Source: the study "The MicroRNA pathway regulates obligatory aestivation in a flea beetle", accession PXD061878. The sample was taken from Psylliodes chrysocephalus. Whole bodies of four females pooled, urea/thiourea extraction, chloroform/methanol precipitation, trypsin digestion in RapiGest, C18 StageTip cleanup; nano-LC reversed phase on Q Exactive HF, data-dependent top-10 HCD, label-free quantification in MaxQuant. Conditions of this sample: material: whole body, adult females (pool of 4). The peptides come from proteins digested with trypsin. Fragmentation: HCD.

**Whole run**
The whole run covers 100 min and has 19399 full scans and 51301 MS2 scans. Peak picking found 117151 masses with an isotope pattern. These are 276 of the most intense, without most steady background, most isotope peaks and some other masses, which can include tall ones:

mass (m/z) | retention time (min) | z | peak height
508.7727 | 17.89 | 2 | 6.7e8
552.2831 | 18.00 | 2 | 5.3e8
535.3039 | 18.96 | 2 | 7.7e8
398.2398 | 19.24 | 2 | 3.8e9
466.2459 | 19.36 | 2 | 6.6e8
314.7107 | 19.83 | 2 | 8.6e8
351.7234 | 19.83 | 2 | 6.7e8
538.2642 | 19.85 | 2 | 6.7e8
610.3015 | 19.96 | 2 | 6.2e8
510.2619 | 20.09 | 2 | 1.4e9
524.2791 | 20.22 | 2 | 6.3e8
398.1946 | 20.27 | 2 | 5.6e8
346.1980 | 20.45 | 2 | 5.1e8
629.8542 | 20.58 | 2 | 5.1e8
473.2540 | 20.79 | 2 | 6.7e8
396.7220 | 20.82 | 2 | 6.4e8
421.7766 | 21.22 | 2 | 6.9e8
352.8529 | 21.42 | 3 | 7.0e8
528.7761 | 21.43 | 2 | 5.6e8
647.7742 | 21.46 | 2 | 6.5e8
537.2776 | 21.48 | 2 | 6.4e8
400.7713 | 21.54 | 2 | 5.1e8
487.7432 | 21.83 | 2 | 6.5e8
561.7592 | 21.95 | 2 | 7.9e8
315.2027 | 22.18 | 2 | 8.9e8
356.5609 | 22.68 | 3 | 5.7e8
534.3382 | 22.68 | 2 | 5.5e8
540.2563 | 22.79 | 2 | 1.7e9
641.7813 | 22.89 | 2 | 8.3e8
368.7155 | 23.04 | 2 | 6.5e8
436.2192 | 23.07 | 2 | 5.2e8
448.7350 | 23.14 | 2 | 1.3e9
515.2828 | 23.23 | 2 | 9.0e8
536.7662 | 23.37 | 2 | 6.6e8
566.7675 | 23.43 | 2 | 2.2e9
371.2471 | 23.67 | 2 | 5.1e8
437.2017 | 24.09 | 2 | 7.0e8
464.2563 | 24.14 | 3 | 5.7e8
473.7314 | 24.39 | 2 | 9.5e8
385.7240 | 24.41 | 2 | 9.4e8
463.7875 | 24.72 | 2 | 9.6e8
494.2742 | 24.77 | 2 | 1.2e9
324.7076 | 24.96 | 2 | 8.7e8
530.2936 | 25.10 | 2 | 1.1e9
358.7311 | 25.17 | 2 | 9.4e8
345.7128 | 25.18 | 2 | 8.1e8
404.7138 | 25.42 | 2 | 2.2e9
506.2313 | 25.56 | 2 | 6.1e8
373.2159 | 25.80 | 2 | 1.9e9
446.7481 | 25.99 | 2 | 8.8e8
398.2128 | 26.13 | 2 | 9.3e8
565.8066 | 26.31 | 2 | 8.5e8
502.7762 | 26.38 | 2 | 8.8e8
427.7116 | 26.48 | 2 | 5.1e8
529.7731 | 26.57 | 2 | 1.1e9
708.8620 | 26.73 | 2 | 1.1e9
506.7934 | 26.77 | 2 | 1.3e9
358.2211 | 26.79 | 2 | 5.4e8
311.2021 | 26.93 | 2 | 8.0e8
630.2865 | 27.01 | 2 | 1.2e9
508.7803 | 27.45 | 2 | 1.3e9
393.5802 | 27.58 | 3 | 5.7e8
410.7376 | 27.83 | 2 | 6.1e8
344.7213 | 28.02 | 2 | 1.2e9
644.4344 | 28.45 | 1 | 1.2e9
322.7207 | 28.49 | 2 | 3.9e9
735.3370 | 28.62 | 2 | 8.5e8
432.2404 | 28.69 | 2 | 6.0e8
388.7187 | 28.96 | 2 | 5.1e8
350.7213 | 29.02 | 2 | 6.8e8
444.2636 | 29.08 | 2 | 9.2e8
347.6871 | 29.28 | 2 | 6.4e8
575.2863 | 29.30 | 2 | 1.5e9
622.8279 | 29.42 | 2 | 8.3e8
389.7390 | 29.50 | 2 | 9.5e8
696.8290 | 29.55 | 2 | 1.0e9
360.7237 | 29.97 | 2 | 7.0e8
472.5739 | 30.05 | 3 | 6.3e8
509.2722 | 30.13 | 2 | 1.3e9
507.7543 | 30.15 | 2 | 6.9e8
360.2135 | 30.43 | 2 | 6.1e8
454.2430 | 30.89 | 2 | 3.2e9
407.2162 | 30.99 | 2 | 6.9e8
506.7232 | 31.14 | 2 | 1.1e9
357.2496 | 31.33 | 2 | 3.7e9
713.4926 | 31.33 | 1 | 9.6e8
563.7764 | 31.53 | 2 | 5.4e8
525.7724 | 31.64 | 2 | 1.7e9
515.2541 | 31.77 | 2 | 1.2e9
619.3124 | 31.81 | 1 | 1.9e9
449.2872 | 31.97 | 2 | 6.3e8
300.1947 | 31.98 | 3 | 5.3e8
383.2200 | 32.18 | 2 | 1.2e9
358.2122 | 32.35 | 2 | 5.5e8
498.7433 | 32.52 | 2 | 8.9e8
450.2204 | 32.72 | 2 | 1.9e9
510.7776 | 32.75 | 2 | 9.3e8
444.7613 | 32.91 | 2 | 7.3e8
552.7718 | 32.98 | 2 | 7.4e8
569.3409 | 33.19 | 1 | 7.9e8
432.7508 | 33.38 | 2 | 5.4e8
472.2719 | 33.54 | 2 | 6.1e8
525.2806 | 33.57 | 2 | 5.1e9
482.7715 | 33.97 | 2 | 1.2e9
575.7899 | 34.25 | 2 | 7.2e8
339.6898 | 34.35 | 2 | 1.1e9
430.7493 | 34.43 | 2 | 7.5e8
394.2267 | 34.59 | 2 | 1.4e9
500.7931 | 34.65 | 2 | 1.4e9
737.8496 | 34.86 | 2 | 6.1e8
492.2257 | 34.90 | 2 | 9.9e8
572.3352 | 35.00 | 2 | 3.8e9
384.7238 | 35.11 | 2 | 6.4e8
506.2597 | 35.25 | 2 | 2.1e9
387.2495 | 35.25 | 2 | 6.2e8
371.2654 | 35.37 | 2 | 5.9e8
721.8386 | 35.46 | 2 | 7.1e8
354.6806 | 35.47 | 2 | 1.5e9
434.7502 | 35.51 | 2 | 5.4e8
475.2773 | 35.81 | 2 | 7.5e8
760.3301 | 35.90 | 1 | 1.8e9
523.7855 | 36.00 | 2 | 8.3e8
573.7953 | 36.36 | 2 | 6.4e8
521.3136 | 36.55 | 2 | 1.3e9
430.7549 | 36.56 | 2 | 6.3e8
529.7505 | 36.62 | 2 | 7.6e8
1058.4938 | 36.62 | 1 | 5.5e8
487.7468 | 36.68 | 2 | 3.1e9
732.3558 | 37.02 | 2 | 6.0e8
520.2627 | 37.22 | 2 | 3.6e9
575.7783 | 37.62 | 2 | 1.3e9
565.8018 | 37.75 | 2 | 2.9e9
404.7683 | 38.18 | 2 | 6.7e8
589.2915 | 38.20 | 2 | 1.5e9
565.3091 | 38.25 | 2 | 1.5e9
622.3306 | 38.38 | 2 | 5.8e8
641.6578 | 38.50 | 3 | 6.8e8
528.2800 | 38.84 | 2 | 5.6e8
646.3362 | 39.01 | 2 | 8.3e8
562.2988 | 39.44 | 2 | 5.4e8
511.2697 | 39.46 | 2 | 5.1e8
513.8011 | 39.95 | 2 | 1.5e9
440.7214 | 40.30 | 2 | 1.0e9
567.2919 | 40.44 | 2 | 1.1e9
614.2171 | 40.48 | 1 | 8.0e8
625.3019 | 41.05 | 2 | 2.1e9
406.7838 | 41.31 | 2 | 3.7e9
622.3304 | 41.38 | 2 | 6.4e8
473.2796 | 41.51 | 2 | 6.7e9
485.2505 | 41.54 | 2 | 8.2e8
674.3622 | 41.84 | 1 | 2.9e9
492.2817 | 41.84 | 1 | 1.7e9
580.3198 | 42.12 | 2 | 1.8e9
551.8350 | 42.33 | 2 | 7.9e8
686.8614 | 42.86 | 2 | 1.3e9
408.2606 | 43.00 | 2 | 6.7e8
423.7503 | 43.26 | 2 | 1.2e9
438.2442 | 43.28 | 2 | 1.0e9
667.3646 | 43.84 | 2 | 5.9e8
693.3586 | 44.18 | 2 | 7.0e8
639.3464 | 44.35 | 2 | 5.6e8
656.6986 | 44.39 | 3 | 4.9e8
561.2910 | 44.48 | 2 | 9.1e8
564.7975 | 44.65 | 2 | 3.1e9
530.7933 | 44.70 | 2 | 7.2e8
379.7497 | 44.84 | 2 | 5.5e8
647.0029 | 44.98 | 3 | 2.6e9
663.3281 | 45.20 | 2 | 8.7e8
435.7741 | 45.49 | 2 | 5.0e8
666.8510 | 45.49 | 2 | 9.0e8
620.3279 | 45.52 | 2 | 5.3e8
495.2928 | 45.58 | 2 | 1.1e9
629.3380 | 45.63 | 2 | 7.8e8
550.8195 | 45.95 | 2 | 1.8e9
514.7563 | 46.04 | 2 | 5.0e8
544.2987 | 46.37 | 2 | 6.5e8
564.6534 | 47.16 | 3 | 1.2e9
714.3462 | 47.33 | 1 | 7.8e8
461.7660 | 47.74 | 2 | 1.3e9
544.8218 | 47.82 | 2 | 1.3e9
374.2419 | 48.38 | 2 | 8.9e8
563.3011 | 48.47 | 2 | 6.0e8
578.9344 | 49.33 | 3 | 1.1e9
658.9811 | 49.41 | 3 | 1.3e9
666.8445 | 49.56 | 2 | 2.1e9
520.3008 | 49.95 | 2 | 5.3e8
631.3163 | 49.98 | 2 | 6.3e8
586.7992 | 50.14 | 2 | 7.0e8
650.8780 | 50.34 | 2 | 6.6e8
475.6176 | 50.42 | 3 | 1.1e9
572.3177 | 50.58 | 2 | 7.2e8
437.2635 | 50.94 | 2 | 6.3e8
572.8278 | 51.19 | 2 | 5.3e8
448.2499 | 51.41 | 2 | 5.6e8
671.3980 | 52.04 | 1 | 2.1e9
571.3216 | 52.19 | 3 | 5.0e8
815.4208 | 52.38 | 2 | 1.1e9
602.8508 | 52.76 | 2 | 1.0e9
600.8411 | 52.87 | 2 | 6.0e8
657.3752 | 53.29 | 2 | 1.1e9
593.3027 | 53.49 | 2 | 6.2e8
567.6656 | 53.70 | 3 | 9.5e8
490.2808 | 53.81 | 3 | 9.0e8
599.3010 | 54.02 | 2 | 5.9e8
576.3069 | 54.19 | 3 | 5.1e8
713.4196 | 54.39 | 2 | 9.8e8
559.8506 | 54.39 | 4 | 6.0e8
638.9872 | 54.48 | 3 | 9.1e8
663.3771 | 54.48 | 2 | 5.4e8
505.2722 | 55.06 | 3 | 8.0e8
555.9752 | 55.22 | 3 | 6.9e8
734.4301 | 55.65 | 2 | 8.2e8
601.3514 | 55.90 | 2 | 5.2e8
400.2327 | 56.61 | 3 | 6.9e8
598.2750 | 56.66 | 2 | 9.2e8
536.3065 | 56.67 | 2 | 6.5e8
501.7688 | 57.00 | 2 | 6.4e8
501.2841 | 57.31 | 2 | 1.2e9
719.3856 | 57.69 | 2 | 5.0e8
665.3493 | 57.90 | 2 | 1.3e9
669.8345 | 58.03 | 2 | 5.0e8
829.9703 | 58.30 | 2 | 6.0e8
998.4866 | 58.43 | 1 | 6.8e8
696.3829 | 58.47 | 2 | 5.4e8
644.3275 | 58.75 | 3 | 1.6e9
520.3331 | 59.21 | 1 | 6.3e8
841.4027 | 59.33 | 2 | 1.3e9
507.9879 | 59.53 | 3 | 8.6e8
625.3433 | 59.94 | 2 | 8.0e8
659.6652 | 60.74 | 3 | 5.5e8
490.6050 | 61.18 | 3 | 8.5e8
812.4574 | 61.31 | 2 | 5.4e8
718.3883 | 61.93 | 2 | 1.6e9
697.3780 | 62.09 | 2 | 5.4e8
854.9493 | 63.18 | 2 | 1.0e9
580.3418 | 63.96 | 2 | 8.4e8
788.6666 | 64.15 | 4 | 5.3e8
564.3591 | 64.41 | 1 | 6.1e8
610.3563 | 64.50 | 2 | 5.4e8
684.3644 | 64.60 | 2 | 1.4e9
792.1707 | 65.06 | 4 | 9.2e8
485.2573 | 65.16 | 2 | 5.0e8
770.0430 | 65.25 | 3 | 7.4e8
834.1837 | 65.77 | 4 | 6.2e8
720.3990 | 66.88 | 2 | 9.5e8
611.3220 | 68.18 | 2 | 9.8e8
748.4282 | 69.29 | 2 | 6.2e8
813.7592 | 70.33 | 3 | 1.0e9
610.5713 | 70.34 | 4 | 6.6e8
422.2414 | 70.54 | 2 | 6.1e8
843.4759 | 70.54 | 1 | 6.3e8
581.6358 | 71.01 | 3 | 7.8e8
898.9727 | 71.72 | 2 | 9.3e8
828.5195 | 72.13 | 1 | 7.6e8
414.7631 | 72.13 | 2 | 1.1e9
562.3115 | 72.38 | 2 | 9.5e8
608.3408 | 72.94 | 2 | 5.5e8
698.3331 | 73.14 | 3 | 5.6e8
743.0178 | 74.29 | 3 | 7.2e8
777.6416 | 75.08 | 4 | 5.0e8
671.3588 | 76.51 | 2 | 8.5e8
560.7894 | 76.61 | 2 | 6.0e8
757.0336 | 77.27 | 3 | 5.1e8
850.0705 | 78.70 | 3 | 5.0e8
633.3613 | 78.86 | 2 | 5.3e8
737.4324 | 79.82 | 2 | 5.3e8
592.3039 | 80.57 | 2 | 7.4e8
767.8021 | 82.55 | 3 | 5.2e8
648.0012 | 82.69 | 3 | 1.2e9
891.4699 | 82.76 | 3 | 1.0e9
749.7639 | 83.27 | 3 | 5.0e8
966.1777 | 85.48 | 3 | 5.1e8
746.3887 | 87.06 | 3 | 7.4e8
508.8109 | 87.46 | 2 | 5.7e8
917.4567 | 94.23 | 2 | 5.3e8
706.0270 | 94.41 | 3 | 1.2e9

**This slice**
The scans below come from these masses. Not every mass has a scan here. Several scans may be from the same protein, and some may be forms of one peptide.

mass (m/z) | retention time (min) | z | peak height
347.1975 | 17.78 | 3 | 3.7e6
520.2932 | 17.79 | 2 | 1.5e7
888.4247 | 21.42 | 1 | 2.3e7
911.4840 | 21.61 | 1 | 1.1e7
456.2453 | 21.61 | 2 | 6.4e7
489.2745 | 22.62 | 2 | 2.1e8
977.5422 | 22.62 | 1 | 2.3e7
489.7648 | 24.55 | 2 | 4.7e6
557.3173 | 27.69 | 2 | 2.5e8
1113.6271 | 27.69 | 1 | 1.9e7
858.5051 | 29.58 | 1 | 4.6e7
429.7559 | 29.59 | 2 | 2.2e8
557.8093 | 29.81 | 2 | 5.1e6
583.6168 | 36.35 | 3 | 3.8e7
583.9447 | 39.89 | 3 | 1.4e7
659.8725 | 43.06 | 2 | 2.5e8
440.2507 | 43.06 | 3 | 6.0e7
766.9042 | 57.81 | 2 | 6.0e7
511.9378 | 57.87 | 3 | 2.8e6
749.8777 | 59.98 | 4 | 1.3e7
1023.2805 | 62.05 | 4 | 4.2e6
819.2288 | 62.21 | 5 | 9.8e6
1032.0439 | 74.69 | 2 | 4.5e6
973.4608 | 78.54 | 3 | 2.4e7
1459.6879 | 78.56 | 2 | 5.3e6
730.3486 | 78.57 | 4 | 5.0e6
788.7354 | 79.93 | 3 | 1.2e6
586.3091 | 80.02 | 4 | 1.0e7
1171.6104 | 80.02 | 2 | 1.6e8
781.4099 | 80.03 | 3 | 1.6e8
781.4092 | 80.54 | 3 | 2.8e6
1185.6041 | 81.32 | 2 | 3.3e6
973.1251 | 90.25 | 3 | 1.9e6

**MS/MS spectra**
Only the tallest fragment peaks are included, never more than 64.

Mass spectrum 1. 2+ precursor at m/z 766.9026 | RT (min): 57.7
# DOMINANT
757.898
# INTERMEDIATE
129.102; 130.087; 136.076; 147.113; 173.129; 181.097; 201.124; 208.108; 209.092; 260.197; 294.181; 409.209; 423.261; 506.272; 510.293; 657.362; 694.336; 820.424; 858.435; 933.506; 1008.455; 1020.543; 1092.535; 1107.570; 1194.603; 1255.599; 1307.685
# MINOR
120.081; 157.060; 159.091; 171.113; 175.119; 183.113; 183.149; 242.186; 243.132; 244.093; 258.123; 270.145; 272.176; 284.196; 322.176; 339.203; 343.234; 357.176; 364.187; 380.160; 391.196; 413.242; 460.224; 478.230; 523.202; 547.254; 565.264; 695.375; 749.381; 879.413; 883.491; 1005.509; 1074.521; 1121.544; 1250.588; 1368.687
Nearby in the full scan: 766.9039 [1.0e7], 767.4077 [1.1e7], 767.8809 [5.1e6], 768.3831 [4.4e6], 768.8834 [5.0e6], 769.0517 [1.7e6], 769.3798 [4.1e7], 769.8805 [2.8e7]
Possible identities:
#1 QPISSSLYFSYLK (0.99)
Ions assigned:
y1+: 147.11
y2+: 260.20
y3+: 423.26
y4+: 510.29
y5+: 657.36
y6+: 820.42
y7+: 933.51
y8+: 1020.54
y9+: 1107.57
y10+: 1194.60
y11+: 1307.69
b3+: 339.20
y1-H2O+: 129.10
y1-NH3+: 130.09
y2-H2O+: 242.19
b2-H2O+: 208.11
b2-NH3+: 209.09
b3-NH3+: 322.18
b4-NH3+: 409.21
b7-H2O+: 695.38
b8-H2O+: 858.44
b9-H2O+: 1005.51
b10-H2O+: 1092.54
b11-H2O+: 1255.60
b12-H2O+: 1368.69
p-H2O++: 757.90
int(IS-CO): 173.13
int(IS-H2O): 183.11
int(IS): 201.12
int(SLY): 364.19
imm. F: 120.08
imm. Y: 136.08
Looks chimeric with: AVIELENAGMPFSR (2+, m/z 767.39): b2+ 171.11, y1+ 175.12, b3+ 284.20, b4+ 413.24, y4+ 506.27, y6+ 694.34, y8+ 879.41, y9+ 1008.46, y10+ 1121.54, y11+ 1250.59

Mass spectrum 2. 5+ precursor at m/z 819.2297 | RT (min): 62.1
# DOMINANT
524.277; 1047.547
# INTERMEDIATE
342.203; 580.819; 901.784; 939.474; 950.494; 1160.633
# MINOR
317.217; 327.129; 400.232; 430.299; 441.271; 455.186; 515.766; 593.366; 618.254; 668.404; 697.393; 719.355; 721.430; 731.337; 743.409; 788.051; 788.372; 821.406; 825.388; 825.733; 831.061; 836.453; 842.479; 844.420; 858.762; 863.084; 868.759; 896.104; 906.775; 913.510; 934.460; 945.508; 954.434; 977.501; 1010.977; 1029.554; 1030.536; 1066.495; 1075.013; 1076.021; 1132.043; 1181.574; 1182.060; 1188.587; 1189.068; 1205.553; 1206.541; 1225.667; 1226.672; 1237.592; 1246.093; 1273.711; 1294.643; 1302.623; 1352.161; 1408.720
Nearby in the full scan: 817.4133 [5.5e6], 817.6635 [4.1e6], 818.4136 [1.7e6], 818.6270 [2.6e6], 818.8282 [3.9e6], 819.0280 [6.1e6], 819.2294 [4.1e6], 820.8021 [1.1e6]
Possible identities:
#1 VLEVNLQGNKNWNEADGKHNAEIEIILPNDQYLLGK as its M+3 isotope (0.90)
Ions assigned:
y3+: 317.22
y4+: 430.30
y5+: 593.37
y6+: 721.43
y7+: 836.45
y8+: 950.49
y9+: 1047.55
y9++: 524.28
y10+: 1160.63
y10++: 580.82
y11+: 1273.71
b3+: 342.20
b4+: 441.27
b6+: 668.40
b23+++: 858.76
b24++: 1352.16
b24+++: 901.78
b25+++: 939.47
y9-NH3++: 515.77
int(PND): 327.13
int(PNDQ): 455.19
int(PNDQY): 618.25
int(PNDQYL): 731.34

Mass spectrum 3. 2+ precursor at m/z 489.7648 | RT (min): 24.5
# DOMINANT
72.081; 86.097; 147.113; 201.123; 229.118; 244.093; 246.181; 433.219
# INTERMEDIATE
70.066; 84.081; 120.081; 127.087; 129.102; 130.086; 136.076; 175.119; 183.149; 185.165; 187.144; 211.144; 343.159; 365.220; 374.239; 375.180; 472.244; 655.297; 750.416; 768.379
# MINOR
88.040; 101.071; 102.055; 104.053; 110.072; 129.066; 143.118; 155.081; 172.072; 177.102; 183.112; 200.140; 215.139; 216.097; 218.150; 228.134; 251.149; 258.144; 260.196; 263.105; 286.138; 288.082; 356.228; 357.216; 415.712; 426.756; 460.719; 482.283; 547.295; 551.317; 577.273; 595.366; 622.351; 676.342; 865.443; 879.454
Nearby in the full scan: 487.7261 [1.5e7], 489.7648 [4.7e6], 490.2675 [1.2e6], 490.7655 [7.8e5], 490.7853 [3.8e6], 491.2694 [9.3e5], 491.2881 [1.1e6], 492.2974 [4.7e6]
Possible identities:
#1 VQ[+0.9840]GAASVFAK (0.99)
Ions assigned:
y1+: 147.11
y2+: 218.15
y3+: 365.22
y5+: 551.32
y6+: 622.35
y8+: 750.42
y9+: 879.45
b2+: 229.12
b3+: 286.14
y1-H2O+: 129.10
y1-NH3+: 130.09
y2-H2O+: 200.14
a2+: 201.12
a3+: 258.14
imm. V: 72.08
imm. K-NH3: 84.08
imm. F: 120.08

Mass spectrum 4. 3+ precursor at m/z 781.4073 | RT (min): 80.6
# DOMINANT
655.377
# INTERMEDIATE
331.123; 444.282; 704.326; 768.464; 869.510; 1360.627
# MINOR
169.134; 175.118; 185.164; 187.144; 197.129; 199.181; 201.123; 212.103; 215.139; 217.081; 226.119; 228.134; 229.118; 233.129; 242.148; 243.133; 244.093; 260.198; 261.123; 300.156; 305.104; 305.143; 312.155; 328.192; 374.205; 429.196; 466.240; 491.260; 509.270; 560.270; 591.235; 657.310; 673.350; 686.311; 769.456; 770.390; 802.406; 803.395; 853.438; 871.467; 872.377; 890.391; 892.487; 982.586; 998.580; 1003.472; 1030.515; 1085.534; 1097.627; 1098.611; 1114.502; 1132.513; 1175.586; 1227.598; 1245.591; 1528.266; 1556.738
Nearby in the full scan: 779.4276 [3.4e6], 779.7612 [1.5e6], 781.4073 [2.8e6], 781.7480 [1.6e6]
Possible identities:
#1 GGESPYLGEIELDLTLPNPSLK (0.99)
Ions assigned:
y2+: 260.20
y4+: 444.28
y6+: 655.38
y6++: 328.19
y7+: 768.46
y8+: 869.51
y9+: 982.59
y10+: 1097.63
b3+: 244.09
b4+: 331.12
b6+: 591.24
b7+: 704.33
b9+: 890.39
b10+: 1003.47
b11+: 1132.51
b12+: 1245.59
b13+: 1360.63
b7-H2O+: 686.31
b9-H2O+: 872.38
b11-H2O+: 1114.50
b12-H2O+: 1227.60
b15-H2O+: 1556.74
int(LT-CO): 187.14
int(LT-H2O): 197.13
int(SL): 201.12
int(PN): 212.10
int(LT): 215.14
int(ES): 217.08
int(LD): 229.12
int(PY-CO): 233.13
int(EI): 243.13
int(PY): 261.12
int(LGE): 300.16
int(PYL): 374.21
int(GEIE): 429.20
int(PNPSL): 509.27
int(PYLGE): 560.27

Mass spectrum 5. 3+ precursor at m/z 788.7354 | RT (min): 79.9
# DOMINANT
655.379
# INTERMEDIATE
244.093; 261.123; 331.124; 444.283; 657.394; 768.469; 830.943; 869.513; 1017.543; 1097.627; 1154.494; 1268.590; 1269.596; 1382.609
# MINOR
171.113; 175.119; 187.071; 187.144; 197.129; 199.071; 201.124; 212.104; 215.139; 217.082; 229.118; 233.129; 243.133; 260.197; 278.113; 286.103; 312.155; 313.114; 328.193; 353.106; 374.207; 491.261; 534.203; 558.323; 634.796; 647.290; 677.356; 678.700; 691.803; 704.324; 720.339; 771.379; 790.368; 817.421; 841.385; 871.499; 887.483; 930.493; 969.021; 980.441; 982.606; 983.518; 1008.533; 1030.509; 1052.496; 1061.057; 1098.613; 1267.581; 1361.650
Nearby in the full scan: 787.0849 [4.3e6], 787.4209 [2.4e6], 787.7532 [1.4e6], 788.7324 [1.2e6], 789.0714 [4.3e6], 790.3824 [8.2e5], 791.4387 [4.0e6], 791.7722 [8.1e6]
Against scan 4, this peptide measures about 21.98 Da heavier. The peaks in common include scan 4's y2+, y4+, y6+, y6++, y7+, y8+, y9+ and y10+. Moved by the same mass: scan 4's b11+ to 1154.49, b12+ to 1267.58, b13+ to 1382.61.
Possible identities:
#1 GGESPYLGEIELDLTLPNPSLK + a sodium ion in place of a proton (+21.982 Da) (site open) (0.90)
Ions assigned:
y2+: 260.20
y4+: 444.28
y5+: 558.32
y6+: 655.38
y6++: 328.19
y7+: 768.47
y8+: 869.51
y9+: 982.61
y10+: 1097.63
y15++: 830.94
y16++: 887.48
y17++: 969.02
y18++: 1017.54
y19++: 1061.06
b3+: 244.09
b4+: 331.12
b7+: 704.32
b11+: 1154.49
b12+: 1267.58
b13+: 1382.61
y18-H2O++: 1008.53
b4-H2O+: 313.11
int(LG): 171.11
int(GE): 187.07
int(LT-CO): 187.14
int(LT-H2O): 197.13
int(ES-H2O): 199.07
int(SL): 201.12
int(PN): 212.10
int(LT): 215.14
int(ES): 217.08
int(LD): 229.12
int(PY-CO): 233.13
int(IE): 243.13
int(PY): 261.12
int(PYL): 374.21

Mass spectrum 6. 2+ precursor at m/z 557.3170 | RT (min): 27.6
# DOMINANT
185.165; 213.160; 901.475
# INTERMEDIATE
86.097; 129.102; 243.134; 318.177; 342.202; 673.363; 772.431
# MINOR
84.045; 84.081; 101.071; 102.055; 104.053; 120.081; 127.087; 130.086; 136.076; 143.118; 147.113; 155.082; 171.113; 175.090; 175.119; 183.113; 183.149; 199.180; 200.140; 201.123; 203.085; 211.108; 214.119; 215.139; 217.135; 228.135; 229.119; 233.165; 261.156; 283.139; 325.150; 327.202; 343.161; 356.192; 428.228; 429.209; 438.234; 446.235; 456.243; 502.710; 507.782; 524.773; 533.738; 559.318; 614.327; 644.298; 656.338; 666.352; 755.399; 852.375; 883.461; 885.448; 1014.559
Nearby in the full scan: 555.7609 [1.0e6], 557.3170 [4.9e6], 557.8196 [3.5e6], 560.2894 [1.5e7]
Possible identities:
#1 VLEVNLQGNK (0.99)
Ions assigned:
y1+: 147.11
y2+: 261.16
y3+: 318.18
y4+: 446.24
y5+: 559.32
y6+: 673.36
y7+: 772.43
y8+: 901.48
y9+: 1014.56
y9++: 507.78
b2+: 213.16
b3+: 342.20
y1-H2O+: 129.10
y1-NH3+: 130.09
y4-H2O+: 428.23
y4-NH3+: 429.21
y6-NH3+: 656.34
y7-NH3+: 755.40
y8-H2O+: 883.46
a2+: 185.17
int(NL-CO): 200.14
int(EV-CO): 201.12
int(EV-H2O): 211.11
int(VN): 214.12
int(LE-CO): 215.14
int(NL): 228.14
int(EV): 229.12
int(LE): 243.13
int(EVN-H2O): 325.15
int(VNL): 327.20
int(EVN): 343.16
int(NLQ): 356.19
int(LEVN): 456.24
imm. E-H2O: 84.05
imm. K-NH3: 84.08
imm. L/I: 86.10
imm. Q: 101.07
imm. E: 102.06

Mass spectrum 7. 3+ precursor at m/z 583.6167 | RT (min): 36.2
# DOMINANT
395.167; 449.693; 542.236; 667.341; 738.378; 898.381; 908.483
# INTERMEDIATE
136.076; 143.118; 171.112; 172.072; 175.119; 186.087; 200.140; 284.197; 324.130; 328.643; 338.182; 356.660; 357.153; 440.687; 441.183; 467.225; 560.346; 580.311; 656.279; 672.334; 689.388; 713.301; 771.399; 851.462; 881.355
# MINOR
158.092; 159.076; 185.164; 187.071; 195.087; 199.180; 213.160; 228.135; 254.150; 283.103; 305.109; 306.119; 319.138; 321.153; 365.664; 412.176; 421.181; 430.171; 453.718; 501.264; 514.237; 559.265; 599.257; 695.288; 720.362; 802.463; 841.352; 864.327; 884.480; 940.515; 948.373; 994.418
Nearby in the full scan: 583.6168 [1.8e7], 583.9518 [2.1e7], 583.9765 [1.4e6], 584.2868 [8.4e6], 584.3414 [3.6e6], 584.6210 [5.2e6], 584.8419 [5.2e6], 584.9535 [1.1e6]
Possible identities:
#1 HGEAFNGQGLASLEYR (0.99)
Ions assigned:
y1+: 175.12
y2+: 338.18
y3+: 467.23
y4+: 580.31
y5+: 667.34
y6+: 738.38
y7+: 851.46
y8+: 908.48
b2+: 195.09
b3+: 324.13
b4+: 395.17
b5+: 542.24
b6+: 656.28
b6++: 328.64
b7+: 713.30
b7++: 357.15
b8+: 841.35
b8++: 421.18
b9+: 898.38
b9++: 449.69
y1-NH3+: 158.09
y2-NH3+: 321.15
y6-H2O+: 720.36
b3-H2O+: 306.12
b7-H2O+: 695.29
b8-H2O++: 412.18
b9-NH3+: 881.36
b9-H2O++: 440.69
b9-NH3++: 441.18
int(AS): 159.08
int(NG): 172.07
int(GQ): 186.09
int(GE): 187.07
int(FNG): 319.14
imm. Y: 136.08
Looks chimeric with: GILLVGNPEQK (2+, m/z 584.34): b2+ 171.11, b3+ 284.20, y4+ 501.26, y6+ 672.33, y7+ 771.40, y8+ 884.48

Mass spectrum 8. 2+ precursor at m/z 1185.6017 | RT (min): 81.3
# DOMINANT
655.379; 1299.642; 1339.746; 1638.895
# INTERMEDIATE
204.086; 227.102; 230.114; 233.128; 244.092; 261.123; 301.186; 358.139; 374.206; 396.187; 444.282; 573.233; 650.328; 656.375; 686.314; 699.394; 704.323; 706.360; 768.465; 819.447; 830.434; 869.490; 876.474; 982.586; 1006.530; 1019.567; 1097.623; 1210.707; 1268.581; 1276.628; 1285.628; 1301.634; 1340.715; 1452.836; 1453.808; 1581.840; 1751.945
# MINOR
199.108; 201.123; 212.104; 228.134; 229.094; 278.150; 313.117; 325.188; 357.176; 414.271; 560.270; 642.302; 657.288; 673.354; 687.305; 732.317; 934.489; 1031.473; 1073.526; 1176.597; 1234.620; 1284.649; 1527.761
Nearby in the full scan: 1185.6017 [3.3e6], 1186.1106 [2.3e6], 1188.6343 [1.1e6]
Possible identities:
#1 GGES[+27.9949]PYLGEIELDLTLPNPSLK (0.30)
#2 other (0.70)
Ions assigned:
y4+: 444.28
y6+: 655.38
y7+: 768.47
y9+: 982.59
y10+: 1097.62
y11+: 1210.71
y12+: 1339.75
y13+: 1452.84
y15+: 1638.90
y16+: 1751.95
b3+: 244.09
b7+: 732.32
b10+: 1031.47
a7+: 704.32
p-H2O++: 1176.60
int(SL): 201.12
int(PN): 212.10
int(PY-CO): 233.13
int(PY): 261.12
int(LPN): 325.19
int(PYL): 374.21
int(PNPS): 396.19
int(PYLGE): 560.27
int(PYLGEI): 673.35

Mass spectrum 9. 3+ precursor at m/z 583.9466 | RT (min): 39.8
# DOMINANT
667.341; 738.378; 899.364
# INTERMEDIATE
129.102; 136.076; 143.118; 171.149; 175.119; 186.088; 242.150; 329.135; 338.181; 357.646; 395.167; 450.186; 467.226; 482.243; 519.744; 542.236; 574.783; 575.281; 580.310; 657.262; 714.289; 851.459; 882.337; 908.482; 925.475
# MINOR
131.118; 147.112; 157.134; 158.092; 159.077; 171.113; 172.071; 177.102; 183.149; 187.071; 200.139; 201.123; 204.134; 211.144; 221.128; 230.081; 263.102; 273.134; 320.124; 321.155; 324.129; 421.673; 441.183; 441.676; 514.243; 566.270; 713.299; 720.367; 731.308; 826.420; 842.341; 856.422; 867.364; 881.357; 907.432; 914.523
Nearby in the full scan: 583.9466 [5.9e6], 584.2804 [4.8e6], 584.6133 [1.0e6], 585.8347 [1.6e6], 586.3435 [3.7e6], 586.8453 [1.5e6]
Relative to scan 7, this peptide measures about 0.99 Da heavier. Recurring here: that scan's y1+, y2+, y3+, y4+, y5+, y6+, y7+ and y8+. Moved by the same mass, divided by the ion's charge: that scan's b6+ to 657.26, b6++ to 329.14, b7+ to 714.29, b7++ to 357.65, b8+ to 842.34.
Possible identities:
#1 HGEAFN[+0.9840]GQGLASLEYR (0.99)
Ions assigned:
y1+: 175.12
y2+: 338.18
y3+: 467.23
y4+: 580.31
y5+: 667.34
y6+: 738.38
y7+: 851.46
y8+: 908.48
b3+: 324.13
b4+: 395.17
b5+: 542.24
b6+: 657.26
b6++: 329.14
b7+: 714.29
b7++: 357.65
b8+: 842.34
b8++: 421.67
b9+: 899.36
b9++: 450.19
y1-NH3+: 158.09
y2-NH3+: 321.16
y6-H2O+: 720.37
b9-H2O+: 881.36
b9-NH3+: 882.34
b9-H2O++: 441.18
b9-NH3++: 441.68
a5+: 514.24
int(GL-CO): 143.12
int(AS): 159.08
int(GL): 171.11
int(GQ): 186.09
int(GE): 187.07
int(SL): 201.12
int(GLA): 242.15
int(FN[+0.9840]): 263.10
int(FN[+0.9840]G): 320.12
imm. Y: 136.08

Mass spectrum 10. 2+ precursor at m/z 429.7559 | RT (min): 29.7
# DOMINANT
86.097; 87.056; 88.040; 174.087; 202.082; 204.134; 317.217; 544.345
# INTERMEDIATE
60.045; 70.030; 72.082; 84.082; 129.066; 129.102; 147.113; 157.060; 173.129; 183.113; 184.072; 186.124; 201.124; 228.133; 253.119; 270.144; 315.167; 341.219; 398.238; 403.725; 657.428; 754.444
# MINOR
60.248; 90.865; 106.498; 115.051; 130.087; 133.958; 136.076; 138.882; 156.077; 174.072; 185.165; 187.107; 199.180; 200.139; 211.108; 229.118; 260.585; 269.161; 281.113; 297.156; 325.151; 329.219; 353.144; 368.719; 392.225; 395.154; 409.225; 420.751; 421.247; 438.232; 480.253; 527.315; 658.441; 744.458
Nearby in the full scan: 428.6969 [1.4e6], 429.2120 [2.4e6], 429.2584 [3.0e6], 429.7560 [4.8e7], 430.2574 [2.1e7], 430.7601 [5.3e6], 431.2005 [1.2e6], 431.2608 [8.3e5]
Possible identities:
#1 NSLNLLGK (0.99)
Ions assigned:
y1+: 147.11
y2+: 204.13
y3+: 317.22
y5+: 544.35
y6+: 657.43
y6++: 329.22
y7+: 744.46
b2+: 202.08
b3+: 315.17
y1-H2O+: 129.10
y1-NH3+: 130.09
y2-H2O+: 186.12
y2-NH3+: 187.11
y5-NH3+: 527.32
b2-H2O+: 184.07
b3-H2O+: 297.16
a1+: 87.06
a2+: 174.09
p-H2O++: 420.75
p-NH3++: 421.25
int(SL-CO): 173.13
int(SL-H2O): 183.11
int(LN-CO): 200.14
int(SL): 201.12
int(LN): 228.13
int(LNL): 341.22
int(NLLG): 398.24
imm. S: 60.05
imm. K-NH3: 84.08
imm. L/I: 86.10

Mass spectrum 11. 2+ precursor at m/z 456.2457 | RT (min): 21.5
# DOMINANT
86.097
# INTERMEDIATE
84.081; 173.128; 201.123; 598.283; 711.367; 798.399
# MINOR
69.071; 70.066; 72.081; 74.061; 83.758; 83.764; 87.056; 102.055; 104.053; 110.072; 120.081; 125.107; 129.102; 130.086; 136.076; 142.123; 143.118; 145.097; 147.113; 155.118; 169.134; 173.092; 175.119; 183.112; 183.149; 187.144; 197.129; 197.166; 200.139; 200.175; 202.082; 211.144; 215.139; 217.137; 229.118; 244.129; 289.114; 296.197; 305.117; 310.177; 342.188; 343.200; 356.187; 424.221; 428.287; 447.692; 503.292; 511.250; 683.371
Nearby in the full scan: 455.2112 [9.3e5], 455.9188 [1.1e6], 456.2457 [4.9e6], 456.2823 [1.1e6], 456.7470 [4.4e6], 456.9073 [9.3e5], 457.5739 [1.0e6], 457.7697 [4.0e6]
Possible identities:
#1 LSLSSNYK (0.99)
Ions assigned:
y1+: 147.11
y2+: 310.18
y3+: 424.22
y4+: 511.25
y5+: 598.28
y6+: 711.37
y6++: 356.19
y7+: 798.40
b2+: 201.12
y1-H2O+: 129.10
y1-NH3+: 130.09
b2-H2O+: 183.11
b3-H2O+: 296.20
a2+: 173.13
int(SN): 202.08
int(SSN): 289.11
imm. K-NH3: 84.08
imm. L/I: 86.10
imm. N: 87.06
imm. Y: 136.08

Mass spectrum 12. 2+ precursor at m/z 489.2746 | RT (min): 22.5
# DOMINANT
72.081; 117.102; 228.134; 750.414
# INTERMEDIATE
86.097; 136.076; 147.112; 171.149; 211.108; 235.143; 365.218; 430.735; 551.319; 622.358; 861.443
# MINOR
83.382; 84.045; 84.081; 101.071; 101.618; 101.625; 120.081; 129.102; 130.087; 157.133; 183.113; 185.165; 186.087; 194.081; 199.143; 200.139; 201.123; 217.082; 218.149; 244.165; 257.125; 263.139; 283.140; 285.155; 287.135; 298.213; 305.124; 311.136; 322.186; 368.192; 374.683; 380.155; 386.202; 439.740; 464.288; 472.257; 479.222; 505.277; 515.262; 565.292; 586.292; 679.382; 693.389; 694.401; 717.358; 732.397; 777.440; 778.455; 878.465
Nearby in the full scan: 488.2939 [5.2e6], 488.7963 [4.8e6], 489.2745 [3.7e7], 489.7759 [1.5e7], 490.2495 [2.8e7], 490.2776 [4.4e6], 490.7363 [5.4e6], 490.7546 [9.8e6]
Compared with scan 3, this peptide measures about 0.98 Da lighter. The peaks in common include scan 3's y1+, y2+, y3+, y5+, y6+ and y8+. Moved by the same mass: that scan's b2+ to 228.13, b3+ to 285.16, y9+ to 878.47.
Possible identities:
#1 VQGAASVFAK (0.99)
Ions assigned:
y1+: 147.11
y2+: 218.15
y3+: 365.22
y4+: 464.29
y5+: 551.32
y6+: 622.36
y7+: 693.39
y8+: 750.41
y9+: 878.47
y9++: 439.74
b2+: 228.13
b3+: 285.16
y1-H2O+: 129.10
y1-NH3+: 130.09
y2-NH3+: 201.12
y8-H2O+: 732.40
y9-NH3+: 861.44
y9-H2O++: 430.74
b2-NH3+: 211.11
a2+: 200.14
int(QG): 186.09
int(QGA): 257.13
int(GAAS): 287.14
imm. V: 72.08
imm. Q-NH3: 84.05
imm. K-NH3: 84.08
imm. Q: 101.07
imm. F: 120.08

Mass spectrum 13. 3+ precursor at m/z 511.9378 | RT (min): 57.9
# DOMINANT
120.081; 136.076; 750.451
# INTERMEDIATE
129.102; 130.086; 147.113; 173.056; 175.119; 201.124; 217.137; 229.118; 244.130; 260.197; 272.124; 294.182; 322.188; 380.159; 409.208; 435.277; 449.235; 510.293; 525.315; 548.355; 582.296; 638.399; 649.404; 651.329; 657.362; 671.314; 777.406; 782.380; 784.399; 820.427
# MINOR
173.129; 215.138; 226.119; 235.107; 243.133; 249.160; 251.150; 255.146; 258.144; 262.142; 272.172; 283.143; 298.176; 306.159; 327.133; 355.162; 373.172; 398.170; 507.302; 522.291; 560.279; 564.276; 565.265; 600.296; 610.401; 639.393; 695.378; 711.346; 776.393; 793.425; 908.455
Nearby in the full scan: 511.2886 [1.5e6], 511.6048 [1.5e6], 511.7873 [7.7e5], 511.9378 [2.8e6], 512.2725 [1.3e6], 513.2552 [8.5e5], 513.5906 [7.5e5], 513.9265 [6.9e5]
Possible identities:
#1 QPISSSLYFSYLK as its M+1 isotope (0.99)
Ions assigned:
y1+: 147.11
y2+: 260.20
y4+: 510.29
y5+: 657.36
y6+: 820.43
b2+: 226.12
b6+: 600.30
y1-H2O+: 129.10
y1-NH3+: 130.09
b4-NH3+: 409.21
b7-H2O+: 695.38
int(PIS): 298.18
int(YFS-H2O): 380.16
int(YFS): 398.17
imm. F: 120.08
imm. Y: 136.08

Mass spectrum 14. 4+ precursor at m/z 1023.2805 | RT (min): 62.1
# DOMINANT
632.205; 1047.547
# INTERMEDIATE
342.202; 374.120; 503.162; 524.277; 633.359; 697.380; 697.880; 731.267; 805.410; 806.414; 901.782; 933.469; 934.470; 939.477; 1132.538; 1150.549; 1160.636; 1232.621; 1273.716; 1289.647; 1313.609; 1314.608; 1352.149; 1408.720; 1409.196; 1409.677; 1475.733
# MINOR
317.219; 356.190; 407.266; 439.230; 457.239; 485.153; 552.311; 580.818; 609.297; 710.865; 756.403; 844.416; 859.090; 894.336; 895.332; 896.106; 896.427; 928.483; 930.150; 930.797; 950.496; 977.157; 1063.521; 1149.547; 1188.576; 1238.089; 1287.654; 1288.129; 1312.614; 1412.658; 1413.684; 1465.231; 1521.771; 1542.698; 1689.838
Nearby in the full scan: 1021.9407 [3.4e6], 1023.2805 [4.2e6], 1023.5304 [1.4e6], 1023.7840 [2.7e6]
Possible identities:
#1 VLEVNLQGNKNWNEADGKHNAEIEIILPNDQYLLGK as its M+1 isotope (0.20)
#2 VLEVN[+0.9840]LQGNKNWNEADGKHNAEIEIILPNDQYLLGK (0.10)
#3 VLEVNLQGNKNWN[+0.9840]EADGKHNAEIEIILPNDQYLLGK (0.10)
#4 VLEVNLQGNKN[+0.9840]WNEADGKHNAEIEIILPNDQYLLGK (0.05)
#5 other (0.55)
The extra dalton could be deamidation or an isotope peak.
Ions assigned under the best match:
y3+: 317.22
y8+: 950.50
y9+: 1047.55
y9++: 524.28
y10+: 1160.64
y10++: 580.82
y11+: 1273.72
b3+: 342.20
b23++: 1287.65
b24++: 1352.15
b24+++: 901.78
b25++: 1408.72
b25+++: 939.48
b26++: 1465.23
b26+++: 977.16
b27++: 1521.77
y8-NH3+: 933.47
int(NLQ): 356.19
y8-NH3+ M+1: 934.47

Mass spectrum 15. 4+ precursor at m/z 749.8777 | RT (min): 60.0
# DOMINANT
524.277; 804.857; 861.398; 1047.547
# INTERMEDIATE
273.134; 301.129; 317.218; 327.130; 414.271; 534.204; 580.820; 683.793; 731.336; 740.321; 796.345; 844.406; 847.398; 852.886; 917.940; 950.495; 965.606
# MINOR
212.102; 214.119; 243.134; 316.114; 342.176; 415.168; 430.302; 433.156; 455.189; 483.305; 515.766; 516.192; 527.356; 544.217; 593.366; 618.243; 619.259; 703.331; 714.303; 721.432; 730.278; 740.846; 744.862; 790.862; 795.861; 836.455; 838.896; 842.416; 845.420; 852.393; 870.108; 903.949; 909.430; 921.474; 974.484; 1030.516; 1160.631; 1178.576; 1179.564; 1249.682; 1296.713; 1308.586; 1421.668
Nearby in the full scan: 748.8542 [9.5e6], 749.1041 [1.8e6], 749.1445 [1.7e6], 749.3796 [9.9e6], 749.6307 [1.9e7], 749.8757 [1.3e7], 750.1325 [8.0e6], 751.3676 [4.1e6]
Possible identities:
#1 NWNEADGKHNAEIEIILPNDQYLLGK as its M+2 isotope (0.99)
Ions assigned:
y3+: 317.22
y4+: 430.30
y5+: 593.37
y7+: 836.46
y8+: 950.50
y9+: 1047.55
y9++: 524.28
y10+: 1160.63
y10++: 580.82
b2+: 301.13
b3+: 415.17
b4+: 544.22
b6+: 730.28
b12++: 683.79
b14++: 804.86
b15++: 861.40
b16++: 917.94
b17++: 974.48
y9-NH3+: 1030.52
y9-NH3++: 515.77
b13-H2O++: 731.34
b14-NH3++: 796.35
b15-H2O++: 852.39
b15-NH3++: 852.89
b16-NH3++: 909.43
a2+: 273.13
int(PN): 212.10
int(EI): 243.13
int(EAD): 316.11
int(PND): 327.13
int(PNDQ): 455.19

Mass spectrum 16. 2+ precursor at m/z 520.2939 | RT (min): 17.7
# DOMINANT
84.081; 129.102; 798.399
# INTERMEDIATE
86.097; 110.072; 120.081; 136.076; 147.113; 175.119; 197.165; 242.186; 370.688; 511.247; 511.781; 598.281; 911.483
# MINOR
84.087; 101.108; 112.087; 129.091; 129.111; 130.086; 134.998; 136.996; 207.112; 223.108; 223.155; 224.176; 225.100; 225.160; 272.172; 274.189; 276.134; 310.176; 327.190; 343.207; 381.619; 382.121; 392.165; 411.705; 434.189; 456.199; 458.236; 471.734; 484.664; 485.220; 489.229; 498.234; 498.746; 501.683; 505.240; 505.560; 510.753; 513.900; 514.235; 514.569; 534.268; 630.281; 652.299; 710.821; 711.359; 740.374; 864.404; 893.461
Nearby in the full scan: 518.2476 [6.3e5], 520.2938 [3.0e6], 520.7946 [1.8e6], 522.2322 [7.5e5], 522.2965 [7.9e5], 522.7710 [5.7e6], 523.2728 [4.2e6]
Against scan 11, the neutral mass is about 128.10 Da heavier. Shared peaks include that scan's y1+, y2+, y4+, y5+, y6+ and y7+.
Possible identities:
#1 KLSLSSNYK (0.99)
Ions assigned:
y1+: 147.11
y2+: 310.18
y4+: 511.25
y5+: 598.28
y6+: 711.36
y7+: 798.40
y8+: 911.48
b2+: 242.19
b8+: 893.46
y1-H2O+: 129.10
y1-NH3+: 130.09
b2-H2O+: 224.18
b2-NH3+: 225.16
a1+: 101.11
p-NH3++: 511.78
imm. K-NH3: 84.08
imm. L/I: 86.10
imm. Y: 136.08

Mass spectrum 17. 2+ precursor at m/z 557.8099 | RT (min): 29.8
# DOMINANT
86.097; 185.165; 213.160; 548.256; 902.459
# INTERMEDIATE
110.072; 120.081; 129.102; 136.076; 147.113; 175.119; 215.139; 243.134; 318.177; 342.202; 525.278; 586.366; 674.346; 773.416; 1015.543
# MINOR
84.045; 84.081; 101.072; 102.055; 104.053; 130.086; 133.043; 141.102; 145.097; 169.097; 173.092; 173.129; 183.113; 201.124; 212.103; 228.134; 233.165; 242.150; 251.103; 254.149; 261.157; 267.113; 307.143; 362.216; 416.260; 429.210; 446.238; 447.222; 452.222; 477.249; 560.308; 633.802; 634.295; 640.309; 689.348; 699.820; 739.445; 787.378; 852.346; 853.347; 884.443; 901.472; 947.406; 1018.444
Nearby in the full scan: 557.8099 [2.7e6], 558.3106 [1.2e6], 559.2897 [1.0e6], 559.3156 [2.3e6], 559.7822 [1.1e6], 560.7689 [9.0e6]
Relative to scan 6, the neutral mass is about 0.99 Da heavier. Recurring here: scan 6's b2+, b3+, y1+, y2+ and y3+. Moved by the same mass: that scan's y4+ to 447.22, y5+ to 560.31, y6+ to 674.35, y7+ to 773.42, y8+ to 902.46.
Possible identities:
#1 VLEVNLQ[+0.9840]GNK (0.95)
#2 VLEVN[+0.9840]LQGNK (0.05)
Too few site-determining ions to place the modification firmly.
Ions assigned under the best match:
y1+: 147.11
y2+: 261.16
y3+: 318.18
y4+: 447.22
y5+: 560.31
y6+: 674.35
y7+: 773.42
y8+: 902.46
y9+: 1015.54
b2+: 213.16
b3+: 342.20
y1-H2O+: 129.10
y1-NH3+: 130.09
y4-H2O+: 429.21
y8-H2O+: 884.44
a2+: 185.17
int(LE-CO): 215.14
int(NL): 228.13
int(LE): 243.13
imm. E-H2O: 84.05
imm. K-NH3: 84.08
imm. L/I: 86.10
imm. E: 102.06

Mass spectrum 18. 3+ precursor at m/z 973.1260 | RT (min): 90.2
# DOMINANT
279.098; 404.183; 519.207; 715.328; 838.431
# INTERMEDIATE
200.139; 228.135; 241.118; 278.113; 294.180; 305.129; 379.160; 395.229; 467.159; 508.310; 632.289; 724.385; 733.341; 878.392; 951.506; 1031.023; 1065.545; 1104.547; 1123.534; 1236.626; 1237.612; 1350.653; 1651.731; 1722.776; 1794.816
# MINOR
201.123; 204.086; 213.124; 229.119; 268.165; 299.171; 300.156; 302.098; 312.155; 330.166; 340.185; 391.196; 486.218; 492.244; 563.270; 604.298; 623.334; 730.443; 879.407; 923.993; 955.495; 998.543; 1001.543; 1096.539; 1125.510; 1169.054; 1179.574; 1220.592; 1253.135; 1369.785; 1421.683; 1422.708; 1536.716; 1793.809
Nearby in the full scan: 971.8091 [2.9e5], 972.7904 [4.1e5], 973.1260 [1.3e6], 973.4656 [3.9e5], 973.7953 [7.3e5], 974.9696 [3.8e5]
Possible identities:
#1 AGLYDITYNIAADDANGNNINTDLTFK (0.90)
Ions assigned:
y2+: 294.18
y3+: 395.23
y4+: 508.31
y5+: 623.33
y6+: 724.39
y7+: 838.43
y8+: 951.51
y9+: 1065.55
y10+: 1179.57
y11+: 1236.63
y12+: 1350.65
y13+: 1421.68
y14+: 1536.72
y15+: 1651.73
y16+: 1722.78
y17+: 1793.81
b8-H2O+: 879.41
int(NIA): 299.17
int(ADD): 302.10
int(TYN): 379.16
int(YNI): 391.20
int(ITYN): 492.24

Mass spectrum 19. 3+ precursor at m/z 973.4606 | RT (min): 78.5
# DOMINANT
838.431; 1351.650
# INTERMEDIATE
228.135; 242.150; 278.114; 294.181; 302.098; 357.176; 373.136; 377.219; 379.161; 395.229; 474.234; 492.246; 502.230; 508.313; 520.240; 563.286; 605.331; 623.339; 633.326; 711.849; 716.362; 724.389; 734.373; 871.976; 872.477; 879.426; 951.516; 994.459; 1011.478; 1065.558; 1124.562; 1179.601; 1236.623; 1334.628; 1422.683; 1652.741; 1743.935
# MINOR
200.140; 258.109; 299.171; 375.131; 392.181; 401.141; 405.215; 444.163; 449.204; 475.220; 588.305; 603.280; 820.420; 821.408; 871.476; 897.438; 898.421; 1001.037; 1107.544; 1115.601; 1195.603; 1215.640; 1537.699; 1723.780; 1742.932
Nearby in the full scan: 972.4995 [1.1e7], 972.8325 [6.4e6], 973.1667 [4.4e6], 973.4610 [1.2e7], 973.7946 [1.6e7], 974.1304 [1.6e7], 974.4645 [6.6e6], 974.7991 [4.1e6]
Compared with scan 18, this peptide measures about 1.00 Da heavier. Shared peaks include scan 18's y4+, y5+, y6+, y7+, y8+, y9+, y10+ and y11+. Shifted by that mass: that scan's y12+ to 1351.65, y13+ to 1422.68, y15+ to 1652.74, y16+ to 1723.78.
Possible identities:
#1 AGLYDITYNIAADDAN[+0.9840]GNNINTDLTFK (0.99)
Ions assigned:
y2+: 294.18
y3+: 395.23
y4+: 508.31
y5+: 623.34
y6+: 724.39
y7+: 838.43
y8+: 951.52
y9+: 1065.56
y10+: 1179.60
y11+: 1236.62
y12+: 1351.65
y13+: 1422.68
y13++: 711.85
y15+: 1652.74
y16+: 1723.78
b3+: 242.15
b4+: 405.22
b5+: 520.24
b6+: 633.33
b7+: 734.37
b8+: 897.44
b9+: 1011.48
b10+: 1124.56
b11+: 1195.60
y3-H2O+: 377.22
y5-H2O+: 605.33
y7-H2O+: 820.42
y7-NH3+: 821.41
y12-NH3+: 1334.63
b5-H2O+: 502.23
b7-H2O+: 716.36
b8-H2O+: 879.43
b9-NH3+: 994.46
b10-NH3+: 1107.54
a5+: 492.25
int(NI-CO): 200.14
int(NI): 228.14
int(AAD): 258.11
int(YN): 278.11
int(NIA): 299.17
int(ADD): 302.10
int(AADD): 373.14
int(TYN): 379.16
int(LYD): 392.18
int(N[+0.9840]GNN): 401.14
int(GLYD): 449.20

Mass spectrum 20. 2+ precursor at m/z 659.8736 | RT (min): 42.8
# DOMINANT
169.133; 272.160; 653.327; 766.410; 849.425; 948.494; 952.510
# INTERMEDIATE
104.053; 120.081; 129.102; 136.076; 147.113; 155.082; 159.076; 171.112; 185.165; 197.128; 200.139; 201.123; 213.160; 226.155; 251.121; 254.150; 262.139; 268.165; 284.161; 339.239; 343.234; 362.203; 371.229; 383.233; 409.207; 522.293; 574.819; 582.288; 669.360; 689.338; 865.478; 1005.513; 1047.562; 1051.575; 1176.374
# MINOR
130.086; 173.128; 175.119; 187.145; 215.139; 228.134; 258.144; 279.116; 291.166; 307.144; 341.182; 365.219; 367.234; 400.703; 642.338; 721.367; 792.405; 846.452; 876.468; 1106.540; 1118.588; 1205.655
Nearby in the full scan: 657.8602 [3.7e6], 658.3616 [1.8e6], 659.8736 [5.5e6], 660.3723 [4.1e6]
Possible identities:
#1 LGPVSVIAGYSQK (0.99)
Ions assigned:
y1+: 147.11
y3+: 362.20
y5+: 582.29
y6+: 653.33
y7+: 766.41
y8+: 865.48
y9+: 952.51
y10+: 1051.58
y11++: 574.82
y12+: 1205.66
b2+: 171.11
b3+: 268.17
b4+: 367.23
y1-H2O+: 129.10
y1-NH3+: 130.09
y2-NH3+: 258.14
a4+: 339.24
int(GPV): 254.15
int(PVS): 284.16
int(GPVS): 341.18
int(SVIA): 371.23
imm. Y: 136.08

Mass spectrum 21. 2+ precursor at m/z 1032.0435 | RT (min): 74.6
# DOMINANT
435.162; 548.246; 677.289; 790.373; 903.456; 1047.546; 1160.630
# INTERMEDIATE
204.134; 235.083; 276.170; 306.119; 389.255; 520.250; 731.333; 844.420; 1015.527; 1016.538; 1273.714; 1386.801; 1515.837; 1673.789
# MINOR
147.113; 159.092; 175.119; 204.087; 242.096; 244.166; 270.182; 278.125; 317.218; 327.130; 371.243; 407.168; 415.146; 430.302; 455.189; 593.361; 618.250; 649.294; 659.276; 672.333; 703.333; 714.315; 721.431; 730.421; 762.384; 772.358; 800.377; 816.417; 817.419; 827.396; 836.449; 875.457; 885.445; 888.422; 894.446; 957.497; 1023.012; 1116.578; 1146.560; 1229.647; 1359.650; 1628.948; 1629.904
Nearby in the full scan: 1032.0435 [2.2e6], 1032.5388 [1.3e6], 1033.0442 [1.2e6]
Possible identities:
#1 HN[-17.0265]AEIEIILPNDQYLLGK (0.75)
#2 other (0.25)
Ions assigned:
y1+: 147.11
y2+: 204.13
y3+: 317.22
y4+: 430.30
y5+: 593.36
y6+: 721.43
y7+: 836.45
y9+: 1047.55
y10+: 1160.63
y11+: 1273.71
y12+: 1386.80
y13+: 1515.84
b2+: 235.08
b3+: 306.12
b4+: 435.16
b5+: 548.25
b6+: 677.29
b7+: 790.37
b8+: 903.46
b9+: 1016.54
b6-H2O+: 659.28
b7-H2O+: 772.36
b8-H2O+: 885.45
a3+: 278.13
a4+: 407.17
a5+: 520.25
a6+: 649.29
a8+: 875.46
int(PND): 327.13
int(PNDQ): 455.19
int(PNDQY): 618.25
int(PNDQYL): 731.33

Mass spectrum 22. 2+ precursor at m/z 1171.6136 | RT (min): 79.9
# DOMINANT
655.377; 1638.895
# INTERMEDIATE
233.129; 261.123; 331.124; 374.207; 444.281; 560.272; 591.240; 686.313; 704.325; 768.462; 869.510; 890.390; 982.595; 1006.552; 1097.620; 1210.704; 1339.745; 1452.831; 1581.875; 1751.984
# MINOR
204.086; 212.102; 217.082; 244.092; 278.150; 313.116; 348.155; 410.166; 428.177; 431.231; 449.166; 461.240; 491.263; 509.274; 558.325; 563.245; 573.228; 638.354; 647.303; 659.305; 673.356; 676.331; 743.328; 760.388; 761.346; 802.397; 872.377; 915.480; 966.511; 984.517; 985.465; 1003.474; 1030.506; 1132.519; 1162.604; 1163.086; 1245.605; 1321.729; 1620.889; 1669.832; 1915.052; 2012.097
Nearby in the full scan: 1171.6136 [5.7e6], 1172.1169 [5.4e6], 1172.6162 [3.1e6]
Same neutral mass as scan 4, at another charge. The peaks in common include that scan's b11+, b12+, y4+, y6+, y7+, y8+, y9+ and y10+.
Possible identities:
#1 GGESPYLGEIELDLTLPNPSLK (0.99)
Ions assigned:
y4+: 444.28
y5+: 558.33
y6+: 655.38
y7+: 768.46
y8+: 869.51
y9+: 982.60
y10+: 1097.62
y11+: 1210.70
y12+: 1339.75
y13+: 1452.83
y14+: 1581.88
y15+: 1638.90
y16+: 1751.98
y17+: 1915.05
y18+: 2012.10
y18++: 1006.55
b3+: 244.09
b4+: 331.12
b5+: 428.18
b6+: 591.24
b7+: 704.33
b8+: 761.35
b9+: 890.39
b10+: 1003.47
b11+: 1132.52
b12+: 1245.61
y6-NH3+: 638.35
y12-H2O+: 1321.73
y15-H2O+: 1620.89
b4-H2O+: 313.12
b5-H2O+: 410.17
b6-H2O+: 573.23
b7-H2O+: 686.31
b9-H2O+: 872.38
b10-H2O+: 985.47
b16-H2O+: 1669.83
a6+: 563.25
a7+: 676.33
p-H2O++: 1162.60
int(PN): 212.10
int(ES): 217.08
int(PY-CO): 233.13
int(PY): 261.12
int(SPY): 348.16
int(PYL): 374.21
int(PYLG): 431.23
int(SPYL): 461.24
int(PNPSL): 509.27
int(PYLGE): 560.27
int(PYLGEI): 673.36

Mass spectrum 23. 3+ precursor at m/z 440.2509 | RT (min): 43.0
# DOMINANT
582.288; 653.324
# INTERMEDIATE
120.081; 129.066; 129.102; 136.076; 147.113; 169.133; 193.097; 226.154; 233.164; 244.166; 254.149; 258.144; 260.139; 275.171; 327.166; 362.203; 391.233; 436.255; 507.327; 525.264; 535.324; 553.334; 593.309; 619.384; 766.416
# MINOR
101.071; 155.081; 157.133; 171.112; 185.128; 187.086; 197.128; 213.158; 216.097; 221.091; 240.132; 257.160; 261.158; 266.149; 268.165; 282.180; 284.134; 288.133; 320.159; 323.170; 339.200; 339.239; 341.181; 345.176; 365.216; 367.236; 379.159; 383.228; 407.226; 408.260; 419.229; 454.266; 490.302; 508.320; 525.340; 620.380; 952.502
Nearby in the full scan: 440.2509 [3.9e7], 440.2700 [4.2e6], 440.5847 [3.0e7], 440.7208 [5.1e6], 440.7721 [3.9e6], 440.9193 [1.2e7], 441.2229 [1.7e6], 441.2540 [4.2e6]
Same neutral mass as scan 20, at another charge and at about the same time. The peaks in common include scan 20's b3+, b4+, y1+, y3+, y5+, y6+, y7+ and y9+.
Possible identities:
#1 LGPVSVIAGYSQK (0.99)
Ions assigned:
y1+: 147.11
y2+: 275.17
y3+: 362.20
y4+: 525.26
y5+: 582.29
y6+: 653.32
y6++: 327.17
y7+: 766.42
y9+: 952.50
b2+: 171.11
b3+: 268.17
b4+: 367.24
b5+: 454.27
b6+: 553.33
y1-H2O+: 129.10
y2-H2O+: 257.16
y2-NH3+: 258.14
y3-NH3+: 345.18
b5-H2O+: 436.26
b6-H2O+: 535.32
a4+: 339.24
a6+: 525.34
int(AG): 129.07
int(GP): 155.08
int(IA-CO): 157.13
int(PV-CO): 169.13
int(IA): 185.13
int(GY-CO): 193.10
int(PV): 197.13
int(VI): 213.16
int(SQ): 216.10
int(GY): 221.09
int(GPV): 254.15
int(GPVS): 341.18
int(YSQ): 379.16
int(PVSV): 383.23
imm. Q: 101.07
imm. Y: 136.08

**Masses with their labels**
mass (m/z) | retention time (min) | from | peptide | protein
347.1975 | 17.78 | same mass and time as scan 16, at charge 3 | KLSLSSNYK | Apolipophorin (A0A9P0CET2)
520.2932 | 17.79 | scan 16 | KLSLSSNYK | Apolipophorin (A0A9P0CET2)
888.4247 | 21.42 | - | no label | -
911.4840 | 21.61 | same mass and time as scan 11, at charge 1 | LSLSSNYK | Apolipophorin (A0A9P0CET2)
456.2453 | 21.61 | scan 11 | LSLSSNYK | Apolipophorin (A0A9P0CET2)
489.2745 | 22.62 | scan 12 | VQGAASVFAK | Apolipophorin (A0A9P0CET2)
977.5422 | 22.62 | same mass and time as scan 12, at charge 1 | VQGAASVFAK | Apolipophorin (A0A9P0CET2)
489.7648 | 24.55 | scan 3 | VQ[+0.9840]GAASVFAK | Apolipophorin (A0A9P0CET2)
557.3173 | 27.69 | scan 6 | VLEVNLQGNK | Apolipophorin (A0A9P0CET2)
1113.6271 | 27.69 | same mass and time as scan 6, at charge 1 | VLEVNLQGNK | Apolipophorin (A0A9P0CET2)
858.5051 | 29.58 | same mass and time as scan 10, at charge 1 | NSLNLLGK | Apolipophorin (A0A9P0CET2)
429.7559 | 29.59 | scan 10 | NSLNLLGK | Apolipophorin (A0A9P0CET2)
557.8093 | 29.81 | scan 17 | VLEVNLQ[+0.9840]GNK (site uncertain) | Apolipophorin (A0A9P0CET2)
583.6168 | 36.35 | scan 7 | HGEAFNGQGLASLEYR | Apolipophorin (A0A9P0CET2)
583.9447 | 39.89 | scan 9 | HGEAFN[+0.9840]GQGLASLEYR | Apolipophorin (A0A9P0CET2)
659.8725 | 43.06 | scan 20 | LGPVSVIAGYSQK | Apolipophorin (A0A9P0CET2)
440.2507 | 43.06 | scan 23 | LGPVSVIAGYSQK | Apolipophorin (A0A9P0CET2)
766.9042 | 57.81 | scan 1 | QPISSSLYFSYLK | Apolipophorin (A0A9P0CET2)
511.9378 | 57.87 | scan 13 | QPISSSLYFSYLK as its M+1 isotope | Apolipophorin (A0A9P0CET2)
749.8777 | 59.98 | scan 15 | NWNEADGKHNAEIEIILPNDQYLLGK as its M+2 isotope | Apolipophorin (A0A9P0CET2)
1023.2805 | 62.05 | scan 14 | VLEVNLQGNKNWNEADGKHNAEIEIILPNDQYLLGK as its M+1 isotope (only a guess) | Apolipophorin (A0A9P0CET2), if the peptide is right
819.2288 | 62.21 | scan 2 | VLEVNLQGNKNWNEADGKHNAEIEIILPNDQYLLGK as its M+3 isotope | Apolipophorin (A0A9P0CET2)
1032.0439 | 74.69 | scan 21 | HN[-17.0265]AEIEIILPNDQYLLGK (uncertain) | Apolipophorin (A0A9P0CET2), if the peptide is right
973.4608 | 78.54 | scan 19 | AGLYDITYNIAADDAN[+0.9840]GNNINTDLTFK | Apolipophorin (A0A9P0CET2)
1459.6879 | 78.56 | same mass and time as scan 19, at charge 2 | AGLYDITYNIAADDAN[+0.9840]GNNINTDLTFK | Apolipophorin (A0A9P0CET2)
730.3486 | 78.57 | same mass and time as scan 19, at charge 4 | AGLYDITYNIAADDAN[+0.9840]GNNINTDLTFK | Apolipophorin (A0A9P0CET2)
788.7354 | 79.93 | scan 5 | GGESPYLGEIELDLTLPNPSLK plus a sodium ion in place of a proton (+21.982 Da), site not determined | Apolipophorin (A0A9P0CET2)
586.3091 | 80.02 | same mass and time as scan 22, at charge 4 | GGESPYLGEIELDLTLPNPSLK | Apolipophorin (A0A9P0CET2)
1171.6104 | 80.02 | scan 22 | GGESPYLGEIELDLTLPNPSLK | Apolipophorin (A0A9P0CET2)
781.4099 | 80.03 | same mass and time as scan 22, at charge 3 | GGESPYLGEIELDLTLPNPSLK | Apolipophorin (A0A9P0CET2)
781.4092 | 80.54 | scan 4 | GGESPYLGEIELDLTLPNPSLK | Apolipophorin (A0A9P0CET2)
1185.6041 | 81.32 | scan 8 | GGES[+27.9949]PYLGEIELDLTLPNPSLK (only a guess) | Apolipophorin (A0A9P0CET2), if the peptide is right
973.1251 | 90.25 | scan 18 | AGLYDITYNIAADDANGNNINTDLTFK | Apolipophorin (A0A9P0CET2)

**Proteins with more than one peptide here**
- Scans 1, 2, 3, 4, 5, 6, 7, 9, 10, 11, 12, 13, 15, 16, 17, 18, 19, 20, 22 and 23: 12 peptides of Apolipophorin (PSYICH_LOCUS3168, A0A9P0CET2). These scans cover residues 1503-1546, 1554-1569, 1578-1586, 1592-1618, 1641-1653, 1680-1701, 1723-1732 and 1765-1777 of its 3356 residues. Scans 8, 14 and 21 may belong here too.